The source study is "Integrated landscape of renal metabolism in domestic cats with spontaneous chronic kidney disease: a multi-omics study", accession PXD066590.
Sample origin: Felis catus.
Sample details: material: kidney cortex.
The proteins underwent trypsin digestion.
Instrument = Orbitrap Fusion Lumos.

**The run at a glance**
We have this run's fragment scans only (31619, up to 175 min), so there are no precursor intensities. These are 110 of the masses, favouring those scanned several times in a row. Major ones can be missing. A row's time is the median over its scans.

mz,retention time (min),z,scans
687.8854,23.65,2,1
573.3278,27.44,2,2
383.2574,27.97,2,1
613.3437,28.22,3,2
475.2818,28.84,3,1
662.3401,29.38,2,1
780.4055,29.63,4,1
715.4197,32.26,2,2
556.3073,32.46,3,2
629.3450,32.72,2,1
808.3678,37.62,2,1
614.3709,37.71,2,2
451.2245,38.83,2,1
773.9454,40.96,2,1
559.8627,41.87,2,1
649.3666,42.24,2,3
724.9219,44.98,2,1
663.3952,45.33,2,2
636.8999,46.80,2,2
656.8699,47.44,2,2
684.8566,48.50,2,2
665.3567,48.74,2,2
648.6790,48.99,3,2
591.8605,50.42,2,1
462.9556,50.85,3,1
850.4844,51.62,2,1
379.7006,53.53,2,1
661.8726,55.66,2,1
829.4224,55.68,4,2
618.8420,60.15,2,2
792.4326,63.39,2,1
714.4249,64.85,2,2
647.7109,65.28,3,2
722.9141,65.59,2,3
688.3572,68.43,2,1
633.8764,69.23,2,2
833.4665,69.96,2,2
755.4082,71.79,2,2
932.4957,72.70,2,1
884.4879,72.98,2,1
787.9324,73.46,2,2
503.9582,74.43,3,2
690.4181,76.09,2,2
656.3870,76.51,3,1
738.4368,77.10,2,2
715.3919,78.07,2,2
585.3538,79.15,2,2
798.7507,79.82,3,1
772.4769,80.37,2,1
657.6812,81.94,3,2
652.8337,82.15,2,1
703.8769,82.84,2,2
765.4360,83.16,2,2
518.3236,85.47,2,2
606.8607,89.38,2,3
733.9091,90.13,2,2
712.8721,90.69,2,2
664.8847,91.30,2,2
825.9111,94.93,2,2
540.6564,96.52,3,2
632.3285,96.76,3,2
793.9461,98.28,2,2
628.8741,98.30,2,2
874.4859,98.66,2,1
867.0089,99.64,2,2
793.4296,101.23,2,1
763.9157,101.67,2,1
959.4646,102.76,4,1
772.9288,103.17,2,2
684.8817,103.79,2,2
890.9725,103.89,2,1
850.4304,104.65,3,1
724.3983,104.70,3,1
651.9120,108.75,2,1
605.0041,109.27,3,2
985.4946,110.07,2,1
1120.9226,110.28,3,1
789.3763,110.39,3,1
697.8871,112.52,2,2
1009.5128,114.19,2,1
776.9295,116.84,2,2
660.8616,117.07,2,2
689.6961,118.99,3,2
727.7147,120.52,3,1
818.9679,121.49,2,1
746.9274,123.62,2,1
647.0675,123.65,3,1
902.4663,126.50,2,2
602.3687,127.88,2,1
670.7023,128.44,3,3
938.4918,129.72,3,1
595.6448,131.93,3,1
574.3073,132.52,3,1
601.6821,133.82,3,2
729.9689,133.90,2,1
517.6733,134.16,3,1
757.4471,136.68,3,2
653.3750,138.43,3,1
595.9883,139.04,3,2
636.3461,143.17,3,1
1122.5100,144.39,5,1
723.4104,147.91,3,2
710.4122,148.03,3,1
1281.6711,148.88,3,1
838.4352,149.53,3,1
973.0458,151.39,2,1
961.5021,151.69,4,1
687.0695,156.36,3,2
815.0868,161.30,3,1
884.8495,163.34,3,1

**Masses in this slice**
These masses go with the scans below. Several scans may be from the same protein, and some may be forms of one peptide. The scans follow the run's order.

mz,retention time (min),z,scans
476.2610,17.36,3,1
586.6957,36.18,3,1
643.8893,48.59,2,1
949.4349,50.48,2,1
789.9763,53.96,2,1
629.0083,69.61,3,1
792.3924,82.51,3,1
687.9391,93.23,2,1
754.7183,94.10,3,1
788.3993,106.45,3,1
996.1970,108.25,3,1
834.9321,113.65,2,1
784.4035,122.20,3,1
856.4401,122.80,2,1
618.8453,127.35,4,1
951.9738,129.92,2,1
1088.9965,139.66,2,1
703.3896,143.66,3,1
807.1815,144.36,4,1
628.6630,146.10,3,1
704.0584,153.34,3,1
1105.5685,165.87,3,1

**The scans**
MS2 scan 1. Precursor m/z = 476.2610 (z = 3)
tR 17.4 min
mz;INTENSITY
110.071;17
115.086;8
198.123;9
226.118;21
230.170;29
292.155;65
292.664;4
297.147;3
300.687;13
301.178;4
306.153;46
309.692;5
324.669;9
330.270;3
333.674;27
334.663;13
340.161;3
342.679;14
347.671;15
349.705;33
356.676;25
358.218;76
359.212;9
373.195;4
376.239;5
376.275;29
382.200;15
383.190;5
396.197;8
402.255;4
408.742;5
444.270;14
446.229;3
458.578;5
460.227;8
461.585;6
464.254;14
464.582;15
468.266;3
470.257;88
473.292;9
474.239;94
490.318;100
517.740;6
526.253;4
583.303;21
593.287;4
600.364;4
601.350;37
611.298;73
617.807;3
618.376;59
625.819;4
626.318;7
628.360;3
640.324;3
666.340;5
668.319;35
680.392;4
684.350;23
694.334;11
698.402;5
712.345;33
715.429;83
Putative IDs:
1) [TMT6plex]-EDHTPQNK[TMT6plex] [99%]
Marked peaks: immonium H 110.071, int(PQ-CO) 198.123, int(PQ) 226.118, whole tag 230.170, b3-H2O++ 297.147, y3-NH3++ 301.178, b3++ 306.153, y3++ 309.692, int(PQN) 340.161, b4-H2O++ 347.671, y4-NH3++ 349.705, b4++ 356.676, y4++ 358.218, b1 359.212, y1 376.275, b5-H2O++ 396.197, y5++ 408.742, b6-H2O++ 460.227, y6-H2O++ 468.266, precursor-H2O+++ 470.257, y2-NH3 473.292, b2 474.239, y2 490.318, b7-NH3++ 517.740, b7++ 526.253, a3 583.303, b3-H2O 593.287, y3-H2O 600.364, y3-NH3 601.350, b3 611.298, y3 618.376, a4 684.350, b4-H2O 694.334, y4-NH3 698.402, b4 712.345, y4 715.429

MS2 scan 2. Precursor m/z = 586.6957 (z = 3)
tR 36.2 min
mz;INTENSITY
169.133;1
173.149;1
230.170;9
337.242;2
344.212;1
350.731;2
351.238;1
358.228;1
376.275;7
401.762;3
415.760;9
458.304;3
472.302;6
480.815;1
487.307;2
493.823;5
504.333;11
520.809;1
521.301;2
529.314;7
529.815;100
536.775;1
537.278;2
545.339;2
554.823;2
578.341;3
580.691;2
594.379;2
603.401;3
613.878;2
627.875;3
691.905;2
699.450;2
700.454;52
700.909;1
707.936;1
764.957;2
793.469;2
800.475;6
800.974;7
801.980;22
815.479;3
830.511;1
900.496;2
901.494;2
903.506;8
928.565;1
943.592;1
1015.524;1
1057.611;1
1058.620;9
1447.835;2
Putative IDs:
1) [TMT6plex]-NK[TMT6plex]ELDPVQK[TMT6plex] [99%]
Marked peaks: whole tag 230.170, b1 344.212, y4++ 350.731, b2++ 351.238, y1 376.275, b3++ 415.760, b4++ 472.302, y2-NH3 487.307, y2 504.333, b5-H2O++ 520.809, b5-NH3++ 521.301, b5++ 529.815, b6++ 578.341, precursor-H2O+++ 580.691, y3 603.401, b7++ 627.875, b8++ 691.905, y4 700.454, y8++ 707.936, y5 815.479, b3 830.511, y6 928.565, b4 943.592, y7 1057.611, b5 1058.620

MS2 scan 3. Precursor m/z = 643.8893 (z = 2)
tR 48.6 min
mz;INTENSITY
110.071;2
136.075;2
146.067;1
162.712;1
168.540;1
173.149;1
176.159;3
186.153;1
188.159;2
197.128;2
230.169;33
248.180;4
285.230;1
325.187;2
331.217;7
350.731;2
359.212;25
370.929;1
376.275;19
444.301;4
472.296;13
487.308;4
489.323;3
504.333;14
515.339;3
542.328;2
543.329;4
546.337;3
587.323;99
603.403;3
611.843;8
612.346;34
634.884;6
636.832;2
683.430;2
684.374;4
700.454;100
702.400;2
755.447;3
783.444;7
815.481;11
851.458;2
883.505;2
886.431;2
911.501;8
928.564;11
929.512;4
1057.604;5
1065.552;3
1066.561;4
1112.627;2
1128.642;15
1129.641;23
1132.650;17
Relative to scan 2, the neutral mass is about 471.30 Da lighter. Recurring here: scan 2's y1, y2, y3, y4, y4++, y5 and y6. Moved by the same mass: scan 2's b3 to 359.212 (b1 here), b4 to 472.296 (b2 here), b5 to 587.323 (b3 here).
Putative IDs:
1) [TMT6plex]-ELDPVQK[TMT6plex] [99%]
Marked peaks: int(PV) 197.128, whole tag 230.169, int(PVQ) 325.187, a1 331.217, y4++ 350.731, b1 359.212, y1 376.275, a2 444.301, b2 472.296, y2-NH3 487.308, y2 504.333, b3 587.323, y3 603.403, precursor-H2O++ 634.884, y4-NH3 683.430, b4 684.374, y4 700.454, a5 755.447, b5 783.444, y5 815.481, a6 883.505, b6 911.501, y6 928.564

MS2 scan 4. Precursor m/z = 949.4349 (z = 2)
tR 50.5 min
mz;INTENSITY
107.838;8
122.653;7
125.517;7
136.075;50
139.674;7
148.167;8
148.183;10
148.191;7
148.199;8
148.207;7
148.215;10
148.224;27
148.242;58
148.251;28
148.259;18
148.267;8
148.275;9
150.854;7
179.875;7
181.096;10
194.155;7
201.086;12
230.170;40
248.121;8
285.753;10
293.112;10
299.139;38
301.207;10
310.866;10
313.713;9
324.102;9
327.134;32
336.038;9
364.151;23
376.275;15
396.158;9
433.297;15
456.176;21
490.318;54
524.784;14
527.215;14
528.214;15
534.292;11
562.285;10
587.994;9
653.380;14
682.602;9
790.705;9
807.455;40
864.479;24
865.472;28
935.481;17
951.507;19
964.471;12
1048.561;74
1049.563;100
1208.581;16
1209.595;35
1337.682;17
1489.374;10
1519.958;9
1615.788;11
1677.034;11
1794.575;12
Putative IDs:
1) YYEAYC[Carbamidomethyl]PSGPGYGGK[TMT6plex] [99%]
Marked peaks: immonium Y 136.075, whole tag 230.170, a2 299.139, b2 327.134, int(YEA) 364.151, y1 376.275, y2 433.297, b3 456.176, y3 490.318, y9++ 524.784, b4 527.215, y4 653.380, y6 807.455, y7 864.479, y8 951.507, y9 1048.561, y10 1208.581

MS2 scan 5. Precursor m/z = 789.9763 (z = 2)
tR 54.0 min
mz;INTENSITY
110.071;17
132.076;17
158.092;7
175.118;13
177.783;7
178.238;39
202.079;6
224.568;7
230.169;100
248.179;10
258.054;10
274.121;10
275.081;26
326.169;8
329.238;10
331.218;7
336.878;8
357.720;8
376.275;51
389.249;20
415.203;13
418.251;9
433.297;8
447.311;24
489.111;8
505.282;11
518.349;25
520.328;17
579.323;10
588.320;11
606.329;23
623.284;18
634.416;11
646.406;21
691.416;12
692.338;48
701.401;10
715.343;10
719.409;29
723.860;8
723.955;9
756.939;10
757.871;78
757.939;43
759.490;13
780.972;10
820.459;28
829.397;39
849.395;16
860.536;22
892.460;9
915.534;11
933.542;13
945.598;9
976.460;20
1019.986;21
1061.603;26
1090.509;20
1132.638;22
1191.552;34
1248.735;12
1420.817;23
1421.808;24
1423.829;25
Putative IDs:
1) [TMT6plex]-TSSTITLQAAK[TMT6plex] [99%]
Marked peaks: whole tag 230.169, b1 331.218, y1 376.275, b2 418.251, y2 447.311, b3 505.282, y3 518.349, b4-H2O 588.320, b4 606.329, y4 646.406, a5 691.416, b5-H2O 701.401, b5 719.409, y5 759.490, precursor-H2O++ 780.972, b6 820.459, y6 860.536, b7-H2O 915.534, b7 933.542, b8 1061.603, b9 1132.638, y10 1248.735

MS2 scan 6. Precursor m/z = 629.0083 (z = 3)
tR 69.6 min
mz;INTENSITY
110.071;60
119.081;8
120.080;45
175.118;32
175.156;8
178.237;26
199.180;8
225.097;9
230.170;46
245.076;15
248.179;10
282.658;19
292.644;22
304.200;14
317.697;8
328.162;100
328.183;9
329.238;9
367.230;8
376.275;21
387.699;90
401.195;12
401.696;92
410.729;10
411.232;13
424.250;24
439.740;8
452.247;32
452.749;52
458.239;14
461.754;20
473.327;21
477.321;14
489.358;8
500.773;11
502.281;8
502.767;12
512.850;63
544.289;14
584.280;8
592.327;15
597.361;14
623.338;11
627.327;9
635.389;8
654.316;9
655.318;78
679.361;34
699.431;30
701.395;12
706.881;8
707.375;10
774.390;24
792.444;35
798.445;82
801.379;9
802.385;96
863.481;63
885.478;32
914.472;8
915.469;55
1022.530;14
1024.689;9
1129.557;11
Putative IDs:
1) [TMT6plex]-SFQSLAHSPGLVAADR [99%]
Marked peaks: immonium H 110.071, immonium F 120.080, y1 175.118, whole tag 230.170, b7++ 500.773, y10-H2O++ 502.767, b8++ 544.289, b3 592.327, precursor-NH3+++ 623.338, b4 679.361, y7 701.395, b5 792.444, y8 798.445, b6 863.481, y9 885.478, y10 1022.530

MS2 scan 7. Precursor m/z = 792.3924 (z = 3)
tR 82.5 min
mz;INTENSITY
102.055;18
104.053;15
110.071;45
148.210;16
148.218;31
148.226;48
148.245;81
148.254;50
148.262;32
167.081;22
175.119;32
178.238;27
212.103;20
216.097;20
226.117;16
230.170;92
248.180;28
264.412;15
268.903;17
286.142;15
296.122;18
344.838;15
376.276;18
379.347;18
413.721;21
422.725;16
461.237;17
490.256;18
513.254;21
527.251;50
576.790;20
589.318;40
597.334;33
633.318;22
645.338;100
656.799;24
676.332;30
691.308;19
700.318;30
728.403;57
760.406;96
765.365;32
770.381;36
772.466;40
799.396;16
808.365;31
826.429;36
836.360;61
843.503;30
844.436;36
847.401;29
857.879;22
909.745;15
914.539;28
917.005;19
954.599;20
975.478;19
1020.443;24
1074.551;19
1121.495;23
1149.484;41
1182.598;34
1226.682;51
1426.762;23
Putative IDs:
1) [TMT6plex]-AC[Carbamidomethyl]QSC[Carbamidomethyl]PSEPNTAALQTALAR [90%]
Marked peaks: immonium E 102.055, y1 175.119, whole tag 230.170, b2 461.237, b4 676.332, y7 772.466, a5 808.365, b5 836.360, y8 843.503, y9 914.539, b7 1020.443, a8 1121.495, b8 1149.484, y12 1226.682

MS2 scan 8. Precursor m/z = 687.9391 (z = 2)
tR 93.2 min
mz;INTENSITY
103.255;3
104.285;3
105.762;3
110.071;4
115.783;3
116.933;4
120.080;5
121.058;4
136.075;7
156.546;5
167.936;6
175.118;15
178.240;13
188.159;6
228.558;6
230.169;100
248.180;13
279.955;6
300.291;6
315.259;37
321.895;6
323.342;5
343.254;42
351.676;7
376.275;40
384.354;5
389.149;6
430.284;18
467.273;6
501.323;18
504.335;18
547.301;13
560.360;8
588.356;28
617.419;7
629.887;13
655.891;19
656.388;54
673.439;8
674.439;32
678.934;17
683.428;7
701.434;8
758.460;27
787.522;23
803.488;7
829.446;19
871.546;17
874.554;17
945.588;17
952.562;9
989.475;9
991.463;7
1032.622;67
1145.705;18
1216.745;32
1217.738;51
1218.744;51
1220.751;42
Putative IDs:
1) [TMT6plex]-ISASLGLQK[TMT6plex] [99%]
Marked peaks: whole tag 230.169, a1 315.259, b1 343.254, y1 376.275, b2 430.284, b3 501.323, y2 504.335, a4 560.360, b4 588.356, y3 617.419, a5 673.439, y4 674.439, precursor-H2O++ 678.934, b5-H2O 683.428, b5 701.434, b6 758.460, y5 787.522, b7 871.546, y6 874.554, y7 945.588, y8 1032.622

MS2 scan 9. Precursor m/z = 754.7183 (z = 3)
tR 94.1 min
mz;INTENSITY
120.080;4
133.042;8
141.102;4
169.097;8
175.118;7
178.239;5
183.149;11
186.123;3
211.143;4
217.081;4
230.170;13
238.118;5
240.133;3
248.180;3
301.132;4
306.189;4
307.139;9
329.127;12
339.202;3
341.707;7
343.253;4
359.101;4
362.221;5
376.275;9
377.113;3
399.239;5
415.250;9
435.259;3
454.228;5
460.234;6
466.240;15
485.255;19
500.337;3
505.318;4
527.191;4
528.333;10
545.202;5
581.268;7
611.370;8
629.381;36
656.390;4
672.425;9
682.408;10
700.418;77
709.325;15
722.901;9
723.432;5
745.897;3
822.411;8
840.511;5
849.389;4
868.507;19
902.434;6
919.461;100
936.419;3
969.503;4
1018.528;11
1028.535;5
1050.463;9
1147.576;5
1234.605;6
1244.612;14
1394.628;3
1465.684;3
Putative IDs:
1) [TMT6plex]-GQLTAPAC[Carbamidomethyl]SEVPLQDYQR [99%]
Marked peaks: immonium C(cam) 133.042, int(AP-CO) 141.102, int(AP) 169.097, y1 175.118, int(PL-CO) 183.149, int(PL) 211.143, int(SE) 217.081, whole tag 230.170, int(APA) 240.133, int(PAC[Carbamidomethyl]) 329.127, int(PLQ) 339.202, int(C[Carbamidomethyl]SE-H2O) 359.101, int(C[Carbamidomethyl]SE) 377.113, b2 415.250, int(PLQD) 454.228, y7++ 460.234, y3 466.240, a3 500.337, b3 528.333, int(PAC[Carbamidomethyl]SE) 545.202, y4 581.268, b4-H2O 611.370, b4 629.381, a5 672.425, b5-H2O 682.408, b5 700.418, y5 709.325, y6 822.411, a7 840.511, b7 868.507, y7-NH3 902.434, y7 919.461, y8 1018.528, b8 1028.535, y9 1147.576, y10 1234.605, b10 1244.612, y11 1394.628, y12 1465.684

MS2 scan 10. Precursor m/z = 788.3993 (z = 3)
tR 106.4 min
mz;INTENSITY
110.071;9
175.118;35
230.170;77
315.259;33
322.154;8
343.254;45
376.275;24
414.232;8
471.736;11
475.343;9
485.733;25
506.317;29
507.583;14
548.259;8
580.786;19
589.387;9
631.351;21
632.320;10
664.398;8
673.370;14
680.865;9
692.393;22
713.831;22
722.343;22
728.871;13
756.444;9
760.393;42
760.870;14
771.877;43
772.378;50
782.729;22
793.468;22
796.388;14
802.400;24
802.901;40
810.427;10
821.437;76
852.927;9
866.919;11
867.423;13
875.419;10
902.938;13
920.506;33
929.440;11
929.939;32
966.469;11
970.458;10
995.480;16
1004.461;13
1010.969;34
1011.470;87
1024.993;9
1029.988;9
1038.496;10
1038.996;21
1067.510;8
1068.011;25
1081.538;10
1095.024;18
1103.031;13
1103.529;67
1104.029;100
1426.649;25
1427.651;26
Putative IDs:
1) [TMT6plex]-IYWEVPGEREDEAQGSLR [99%]
Marked peaks: y1 175.118, whole tag 230.170, a1 315.259, b1 343.254, b2 506.317, y10++ 580.786, y6 631.351, a3 664.398, b3 692.393, y13-NH3++ 713.831, y13++ 722.343, y7 760.393, y14++ 771.877, y14++ isotope 772.378, precursor-NH3+++ 782.729, b11++ 802.400, b11++ isotope 802.901, b4 821.437, b12++ 866.919, b12++ isotope 867.423, y8 875.419, b5 920.506, y16++ 929.440, b14++ 966.469, y9 1004.461, y17++ 1010.969, b16-NH3++ 1029.988, b16++ 1038.496, b16++ isotope 1038.996, y13-NH3 1426.649, y13-NH3 isotope 1427.651

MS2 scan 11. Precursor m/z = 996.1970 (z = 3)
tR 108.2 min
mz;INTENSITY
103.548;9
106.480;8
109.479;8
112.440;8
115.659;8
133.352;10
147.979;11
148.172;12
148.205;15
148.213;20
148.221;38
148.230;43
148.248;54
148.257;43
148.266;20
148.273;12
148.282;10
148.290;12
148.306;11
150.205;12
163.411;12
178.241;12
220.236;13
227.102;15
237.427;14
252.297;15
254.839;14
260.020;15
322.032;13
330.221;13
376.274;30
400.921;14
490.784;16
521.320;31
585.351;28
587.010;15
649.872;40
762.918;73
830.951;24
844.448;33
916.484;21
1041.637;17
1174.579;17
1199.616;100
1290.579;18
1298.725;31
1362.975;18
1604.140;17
Putative IDs:
1) [TMT6plex]-K[TMT6plex]EPVEQEPEYVPWTATSGPGGIR with an M+1 precursor [90%]
Marked peaks: b5++ 521.320, b6++ 585.351, b7++ 649.872, b9++ 762.918, b10++ 844.448, y10 916.484, b5 1041.637, y12 1199.616, b7 1298.725

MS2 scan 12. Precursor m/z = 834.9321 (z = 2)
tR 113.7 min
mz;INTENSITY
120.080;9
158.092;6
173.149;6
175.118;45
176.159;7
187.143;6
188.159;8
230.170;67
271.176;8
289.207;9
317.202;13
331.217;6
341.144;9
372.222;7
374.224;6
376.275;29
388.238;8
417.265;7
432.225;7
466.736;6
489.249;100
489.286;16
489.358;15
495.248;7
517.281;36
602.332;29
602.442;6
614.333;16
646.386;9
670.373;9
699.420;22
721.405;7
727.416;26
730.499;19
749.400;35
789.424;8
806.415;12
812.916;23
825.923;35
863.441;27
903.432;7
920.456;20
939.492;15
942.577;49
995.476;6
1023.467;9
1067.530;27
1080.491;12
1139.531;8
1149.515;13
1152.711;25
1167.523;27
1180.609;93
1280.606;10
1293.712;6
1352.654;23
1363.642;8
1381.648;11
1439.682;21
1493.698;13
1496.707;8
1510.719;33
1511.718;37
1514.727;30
Putative IDs:
1) [TMT6plex]-SGDLFNC[Carbamidomethyl]GSLTIR [99%]
Marked peaks: immonium F 120.080, y1-NH3 158.092, y1 175.118, whole tag 230.170, y2-NH3 271.176, a1 289.207, b1 317.202, y3-NH3 372.222, b2 374.224, b3 489.249, b4 602.332, y6 646.386, a5 721.405, b5 749.400, y7 806.415, precursor-H2O++ 825.923, b6 863.441, y8-NH3 903.432, y8 920.456, a7 995.476, b7 1023.467, y9 1067.530, b8 1080.491, a9 1139.531, b9-H2O 1149.515, b9 1167.523, y10 1180.609, b10 1280.606, y12 1352.654, b11-H2O 1363.642, b11 1381.648
Looks chimeric with: [TMT6plex]-TGEPIPDQLLK[TMT6plex]/2 at m/z 835.00, with y1 376.275, b2 388.238, y2 489.358, b3 517.281, y3 602.442, b4 614.333, b5 727.416, y4 730.499, b7 939.492, y6 942.577, y8 1152.711, b10 1293.712

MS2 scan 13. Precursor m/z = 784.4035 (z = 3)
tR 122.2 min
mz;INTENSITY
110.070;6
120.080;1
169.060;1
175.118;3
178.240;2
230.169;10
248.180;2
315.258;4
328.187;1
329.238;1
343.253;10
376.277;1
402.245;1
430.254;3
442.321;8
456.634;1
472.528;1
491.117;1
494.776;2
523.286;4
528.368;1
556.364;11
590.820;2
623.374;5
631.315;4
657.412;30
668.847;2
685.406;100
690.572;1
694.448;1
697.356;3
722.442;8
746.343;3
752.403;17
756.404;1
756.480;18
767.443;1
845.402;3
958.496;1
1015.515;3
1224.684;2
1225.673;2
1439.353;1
Putative IDs:
1) [TMT6plex]-VFFVHEGYQGLVDGGDNIR [99%]
Marked peaks: immonium H 110.070, immonium F 120.080, y1 175.118, whole tag 230.169, b1 329.238, y3 402.245, b5++ 430.254, b6++ 494.776, b7++ 523.286, b3 623.374, y6 631.315, b9++ 668.847, a4 694.448, b10++ 697.356, b4 722.442, y7 746.343, y8 845.402, y9 958.496, y10 1015.515

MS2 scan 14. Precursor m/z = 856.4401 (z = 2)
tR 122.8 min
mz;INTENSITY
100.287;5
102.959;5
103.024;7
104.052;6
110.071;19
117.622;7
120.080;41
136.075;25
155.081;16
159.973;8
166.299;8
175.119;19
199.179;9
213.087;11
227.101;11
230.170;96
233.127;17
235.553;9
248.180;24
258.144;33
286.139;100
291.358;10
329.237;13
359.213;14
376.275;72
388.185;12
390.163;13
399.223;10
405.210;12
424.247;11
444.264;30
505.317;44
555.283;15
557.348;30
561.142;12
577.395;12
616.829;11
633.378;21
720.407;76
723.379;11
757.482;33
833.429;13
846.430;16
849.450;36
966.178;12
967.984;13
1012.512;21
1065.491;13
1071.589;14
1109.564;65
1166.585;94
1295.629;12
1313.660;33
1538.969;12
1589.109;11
Putative IDs: no peptide assigned

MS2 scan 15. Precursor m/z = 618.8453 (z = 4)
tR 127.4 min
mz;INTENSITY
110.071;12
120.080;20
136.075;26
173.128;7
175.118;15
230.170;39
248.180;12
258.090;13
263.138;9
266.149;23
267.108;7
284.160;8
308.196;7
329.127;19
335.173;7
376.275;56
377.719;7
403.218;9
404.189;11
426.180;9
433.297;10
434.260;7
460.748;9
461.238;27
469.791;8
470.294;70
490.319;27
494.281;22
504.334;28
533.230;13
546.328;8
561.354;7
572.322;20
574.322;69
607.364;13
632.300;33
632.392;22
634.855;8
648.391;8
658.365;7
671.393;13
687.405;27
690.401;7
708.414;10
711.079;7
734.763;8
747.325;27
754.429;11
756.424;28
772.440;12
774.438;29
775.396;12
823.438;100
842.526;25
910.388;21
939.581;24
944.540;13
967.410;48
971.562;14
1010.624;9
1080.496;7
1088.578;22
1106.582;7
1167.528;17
Putative IDs:
1) [TMT6plex]-TYITDPVSVPC[Carbamidomethyl]APPLQQK[TMT6plex] [99%]
Marked peaks: immonium Y 136.075, whole tag 230.170, int(APP) 266.149, int(PVS) 284.160, int(PPL) 308.196, int(PC[Carbamidomethyl]A) 329.127, y1 376.275, int(PC[Carbamidomethyl]AP) 426.180, y6++ 470.294, b2 494.281, y2 504.334, b3 607.364, y3 632.392, b4-H2O 690.401, b4 708.414, b5 823.438, y5 842.526, y6 939.581, y7 1010.624, b8-H2O 1088.578, b8 1106.582

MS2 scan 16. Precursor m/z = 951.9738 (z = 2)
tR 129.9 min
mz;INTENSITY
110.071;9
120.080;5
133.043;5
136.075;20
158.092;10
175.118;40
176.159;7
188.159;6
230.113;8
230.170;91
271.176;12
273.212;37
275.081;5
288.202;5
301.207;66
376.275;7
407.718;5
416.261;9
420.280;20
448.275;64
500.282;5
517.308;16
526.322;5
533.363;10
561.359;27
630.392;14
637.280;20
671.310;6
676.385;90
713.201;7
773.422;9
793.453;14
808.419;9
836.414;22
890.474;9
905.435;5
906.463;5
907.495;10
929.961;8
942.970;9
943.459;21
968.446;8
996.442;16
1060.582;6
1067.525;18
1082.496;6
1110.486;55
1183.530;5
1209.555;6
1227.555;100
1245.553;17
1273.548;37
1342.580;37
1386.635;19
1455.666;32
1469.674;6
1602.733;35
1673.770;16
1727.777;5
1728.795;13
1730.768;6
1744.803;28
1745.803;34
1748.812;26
Putative IDs:
1) [TMT6plex]-AFLDC[Carbamidomethyl]C[Carbamidomethyl]NYITQLR [99%]
Marked peaks: immonium F 120.080, immonium C(cam) 133.043, immonium Y 136.075, y1-NH3 158.092, y1 175.118, int(TQ) 230.113, whole tag 230.170, y2-NH3 271.176, a1 273.212, int(C[Carbamidomethyl]N) 275.081, y2 288.202, b1 301.207, y3 416.261, a2 420.280, b2 448.275, y4-NH3 500.282, y4 517.308, a3 533.363, b3 561.359, y5 630.392, b4 676.385, y6 793.453, a5 808.419, b5 836.414, y7-NH3 890.474, y7 907.495, precursor-H2O++ 942.970, precursor-NH3++ 943.459, a6 968.446, b6 996.442, y8 1067.525, a7 1082.496, b7 1110.486, y9-H2O 1209.555, y9 1227.555, a8 1245.553, b8 1273.548, y10 1342.580, b9 1386.635, y11 1455.666, b10-H2O 1469.674, y12 1602.733

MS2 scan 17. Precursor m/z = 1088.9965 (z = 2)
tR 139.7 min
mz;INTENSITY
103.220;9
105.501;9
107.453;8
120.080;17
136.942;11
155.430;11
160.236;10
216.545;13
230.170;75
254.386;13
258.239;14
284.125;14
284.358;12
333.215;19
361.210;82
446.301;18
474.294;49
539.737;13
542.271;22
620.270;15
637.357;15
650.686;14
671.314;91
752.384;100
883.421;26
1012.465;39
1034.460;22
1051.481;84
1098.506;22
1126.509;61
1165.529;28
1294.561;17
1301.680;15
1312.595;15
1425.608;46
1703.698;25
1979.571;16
Putative IDs:
1) [TMT6plex]-MLYDMENPPADEYFGR [99%]
Marked peaks: immonium F 120.080, whole tag 230.170, int(PAD) 284.125, a1 333.215, b1 361.210, a2 446.301, b2 474.294, y4 542.271, b3 637.357, y5 671.314, b4 752.384, b5 883.421, b6 1012.465, y9-NH3 1034.460, y9 1051.481, b7 1126.509, y10 1165.529, y11 1294.561, y12 1425.608, y14 1703.698

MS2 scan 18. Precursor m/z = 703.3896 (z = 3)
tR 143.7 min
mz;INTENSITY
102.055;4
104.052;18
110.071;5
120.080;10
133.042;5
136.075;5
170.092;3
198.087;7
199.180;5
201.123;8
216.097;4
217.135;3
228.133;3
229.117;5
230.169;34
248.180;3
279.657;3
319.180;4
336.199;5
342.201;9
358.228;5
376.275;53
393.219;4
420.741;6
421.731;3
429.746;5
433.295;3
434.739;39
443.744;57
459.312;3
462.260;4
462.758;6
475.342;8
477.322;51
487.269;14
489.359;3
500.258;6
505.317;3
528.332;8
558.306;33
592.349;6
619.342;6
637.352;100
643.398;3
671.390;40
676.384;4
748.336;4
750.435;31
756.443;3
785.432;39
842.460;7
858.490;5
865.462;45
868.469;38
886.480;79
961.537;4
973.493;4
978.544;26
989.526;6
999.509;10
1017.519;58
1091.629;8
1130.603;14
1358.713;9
Putative IDs:
1) [TMT6plex]-QEALNTMILDIC[Carbamidomethyl]TK[TMT6plex] [99%]
Marked peaks: immonium E 102.055, immonium M 104.052, immonium C(cam) 133.042, int(NT-H2O) 198.087, int(LD-CO) 201.123, int(NT) 216.097, int(LN) 228.133, int(LD) 229.117, whole tag 230.169, y3++ 319.180, int(ILD) 342.201, b1 358.228, y1 376.275, y2-H2O 459.312, y2 477.322, b2 487.269, b3 558.306, y3-H2O 619.342, y3 637.352, a4 643.398, b4 671.390, y4 750.435, b5 785.432, a6 858.490, y5 865.462, b6-H2O 868.469, b6 886.480, y6 978.544, a7 989.526, b7-H2O 999.509, b7 1017.519, y7 1091.629, b8 1130.603, b10 1358.713

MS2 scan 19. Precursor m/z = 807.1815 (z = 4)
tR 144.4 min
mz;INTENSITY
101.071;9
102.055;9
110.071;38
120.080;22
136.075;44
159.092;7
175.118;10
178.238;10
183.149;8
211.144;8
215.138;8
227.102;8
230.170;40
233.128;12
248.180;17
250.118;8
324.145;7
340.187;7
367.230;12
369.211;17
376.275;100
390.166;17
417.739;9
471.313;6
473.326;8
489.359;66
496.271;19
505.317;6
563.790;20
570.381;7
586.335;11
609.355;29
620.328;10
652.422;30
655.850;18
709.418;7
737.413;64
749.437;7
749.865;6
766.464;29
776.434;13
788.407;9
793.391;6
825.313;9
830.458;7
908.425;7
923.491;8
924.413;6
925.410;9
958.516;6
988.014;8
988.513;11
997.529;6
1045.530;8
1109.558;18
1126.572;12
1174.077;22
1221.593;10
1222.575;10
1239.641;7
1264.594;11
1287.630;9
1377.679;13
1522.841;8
Putative IDs:
1) [TMT6plex]-HEIQPYEIALVHWENEELNYIK[TMT6plex] [99%]
Marked peaks: immonium Q 101.071, immonium E 102.055, immonium H 110.071, immonium Y 136.075, immonium W 159.092, whole tag 230.170, int(HW) 324.145, b1 367.230, b4++ 369.211, y1 376.275, int(PYE) 390.166, b5++ 417.739, y2 489.359, b2 496.271, b7++ 563.790, b3 609.355, b8++ 620.328, y3 652.422, b9++ 655.850, a4 709.418, b4 737.413, y4-NH3 749.437, y4 766.464, b12++ 830.458, b13++ 923.491, y13++ 958.516, b14++ 988.014, b14++ isotope 988.513, b6 997.529, b16++ 1109.558, b7 1126.572, b17++ 1174.077, b11 1522.841

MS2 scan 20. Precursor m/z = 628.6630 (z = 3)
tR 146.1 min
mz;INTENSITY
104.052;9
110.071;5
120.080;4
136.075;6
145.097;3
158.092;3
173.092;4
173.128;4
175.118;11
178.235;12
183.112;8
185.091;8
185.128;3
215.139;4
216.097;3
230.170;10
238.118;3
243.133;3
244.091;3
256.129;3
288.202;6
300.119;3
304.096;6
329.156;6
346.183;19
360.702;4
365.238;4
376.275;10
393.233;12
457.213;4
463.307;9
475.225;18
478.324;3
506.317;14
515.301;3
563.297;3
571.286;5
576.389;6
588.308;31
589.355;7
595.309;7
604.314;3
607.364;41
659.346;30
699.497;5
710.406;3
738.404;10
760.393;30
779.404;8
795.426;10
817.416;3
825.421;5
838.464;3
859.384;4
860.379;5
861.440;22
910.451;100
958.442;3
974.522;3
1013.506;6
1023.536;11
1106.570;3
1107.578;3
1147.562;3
Putative IDs:
1) [TMT6plex]-YLTMGDLTTALEGNR [99%]
Marked peaks: immonium M 104.052, immonium Y 136.075, int(TA-CO) 145.097, y1-NH3 158.092, int(TA) 173.092, y1 175.118, int(AL) 185.128, int(LT) 215.139, whole tag 230.170, y4++ 238.118, int(LE) 243.133, int(MGD) 304.096, y3-NH3 329.156, y3 346.183, a1 365.238, b1 393.233, y4-H2O 457.213, y4 475.225, a2 478.324, b2 506.317, y5-NH3 571.286, y5 588.308, b3-H2O 589.355, b3 607.364, y6 659.346, a4 710.406, b4 738.404, y7 760.393, b5 795.426, y8 861.440, b6 910.451, y9 974.522, b7 1023.536, b8-H2O 1106.570, b8-H2O isotope 1107.578

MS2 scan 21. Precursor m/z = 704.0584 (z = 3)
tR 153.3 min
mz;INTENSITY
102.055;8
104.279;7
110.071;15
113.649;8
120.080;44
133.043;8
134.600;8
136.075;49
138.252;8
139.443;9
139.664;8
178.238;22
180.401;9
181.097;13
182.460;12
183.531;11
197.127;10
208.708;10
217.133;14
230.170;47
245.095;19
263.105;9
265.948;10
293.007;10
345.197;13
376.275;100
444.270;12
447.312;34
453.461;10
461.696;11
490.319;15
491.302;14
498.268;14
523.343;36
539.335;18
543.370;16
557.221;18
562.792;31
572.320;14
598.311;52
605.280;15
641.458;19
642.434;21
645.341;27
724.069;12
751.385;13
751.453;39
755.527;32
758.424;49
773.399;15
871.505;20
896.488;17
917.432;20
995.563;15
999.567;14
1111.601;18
Putative IDs:
1) [TMT6plex]-N[Deamidated]NVSLLQSC[Carbamidomethyl]IDLFK[TMT6plex] [98%]
Marked peaks: immonium F 120.080, immonium C(cam) 133.043, whole tag 230.170, b1 345.197, y1 376.275, y2 523.343, b4 645.341, y4 751.453, b5 758.424, b6 871.505, b7 999.567, y7 1111.601

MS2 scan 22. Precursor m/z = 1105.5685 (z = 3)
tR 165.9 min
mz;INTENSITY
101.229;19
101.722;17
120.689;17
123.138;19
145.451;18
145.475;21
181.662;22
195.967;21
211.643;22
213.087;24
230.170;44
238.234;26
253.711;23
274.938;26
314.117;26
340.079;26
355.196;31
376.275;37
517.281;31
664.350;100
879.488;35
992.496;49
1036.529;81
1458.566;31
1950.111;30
Putative IDs: unassigned

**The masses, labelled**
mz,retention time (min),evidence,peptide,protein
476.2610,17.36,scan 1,[TMT6plex]-EDHTPQNK[TMT6plex],LDHA
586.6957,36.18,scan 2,[TMT6plex]-NK[TMT6plex]ELDPVQK[TMT6plex],ATP5PF
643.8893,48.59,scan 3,[TMT6plex]-ELDPVQK[TMT6plex],ATP5PF
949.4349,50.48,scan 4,YYEAYC[Carbamidomethyl]PSGPGYGGK[TMT6plex],LPP
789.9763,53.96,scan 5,[TMT6plex]-TSSTITLQAAK[TMT6plex],MYLK
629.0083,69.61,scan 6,[TMT6plex]-SFQSLAHSPGLVAADR,PDZ and LIM domain protein 2 (A0ABI8A1V2)
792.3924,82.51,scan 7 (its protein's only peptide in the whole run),[TMT6plex]-AC[Carbamidomethyl]QSC[Carbamidomethyl]PSEPNTAALQTALAR,IPO4 (rests on one peptide)
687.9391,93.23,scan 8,[TMT6plex]-ISASLGLQK[TMT6plex],MAC-inhibitory protein (A0ABI7Z4G5)
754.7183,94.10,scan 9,[TMT6plex]-GQLTAPAC[Carbamidomethyl]SEVPLQDYQR,MECR
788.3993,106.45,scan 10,[TMT6plex]-IYWEVPGEREDEAQGSLR,RHBG
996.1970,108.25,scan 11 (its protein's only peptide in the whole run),[TMT6plex]-K[TMT6plex]EPVEQEPEYVPWTATSGPGGIR with an M+1 precursor,NUP133 (rests on one peptide)
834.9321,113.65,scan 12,[TMT6plex]-SGDLFNC[Carbamidomethyl]GSLTIR,BCKDHB
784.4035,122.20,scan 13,[TMT6plex]-VFFVHEGYQGLVDGGDNIR,PFKM
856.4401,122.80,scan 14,not assigned,-
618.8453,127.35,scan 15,[TMT6plex]-TYITDPVSVPC[Carbamidomethyl]APPLQQK[TMT6plex],LPP
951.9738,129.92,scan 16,[TMT6plex]-AFLDC[Carbamidomethyl]C[Carbamidomethyl]NYITQLR,Complement C3 (A0ABI8ASK7)
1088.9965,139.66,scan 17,[TMT6plex]-MLYDMENPPADEYFGR,LPP
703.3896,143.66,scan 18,[TMT6plex]-QEALNTMILDIC[Carbamidomethyl]TK[TMT6plex],a variant or close relative of Complement C3 (A0ABI8ASK7)
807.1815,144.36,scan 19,[TMT6plex]-HEIQPYEIALVHWENEELNYIK[TMT6plex],RMND1
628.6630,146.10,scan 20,[TMT6plex]-YLTMGDLTTALEGNR,BCAT1
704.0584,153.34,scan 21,[TMT6plex]-N[Deamidated]NVSLLQSC[Carbamidomethyl]IDLFK[TMT6plex],SNX5
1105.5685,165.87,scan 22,not assigned,-

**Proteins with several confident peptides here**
- Scans 2 and 3: 2 peptides of ATP synthase peripheral stalk subunit F6, mitochondrial (ATP5PF, A0ABI7YEX0). These scans cover residues 46-54 of its 121 residues.
- Scans 4, 15 and 17: 3 peptides of LIM zinc-binding domain-containing protein (LPP, A0ABI8AAJ6). These scans cover residues 321-335, 379-396 and 425-440 of its 637 residues.
- Scans 16 and 18: 2 peptides of Complement C3 (C3, A0ABI8ASK7) or of its close relatives.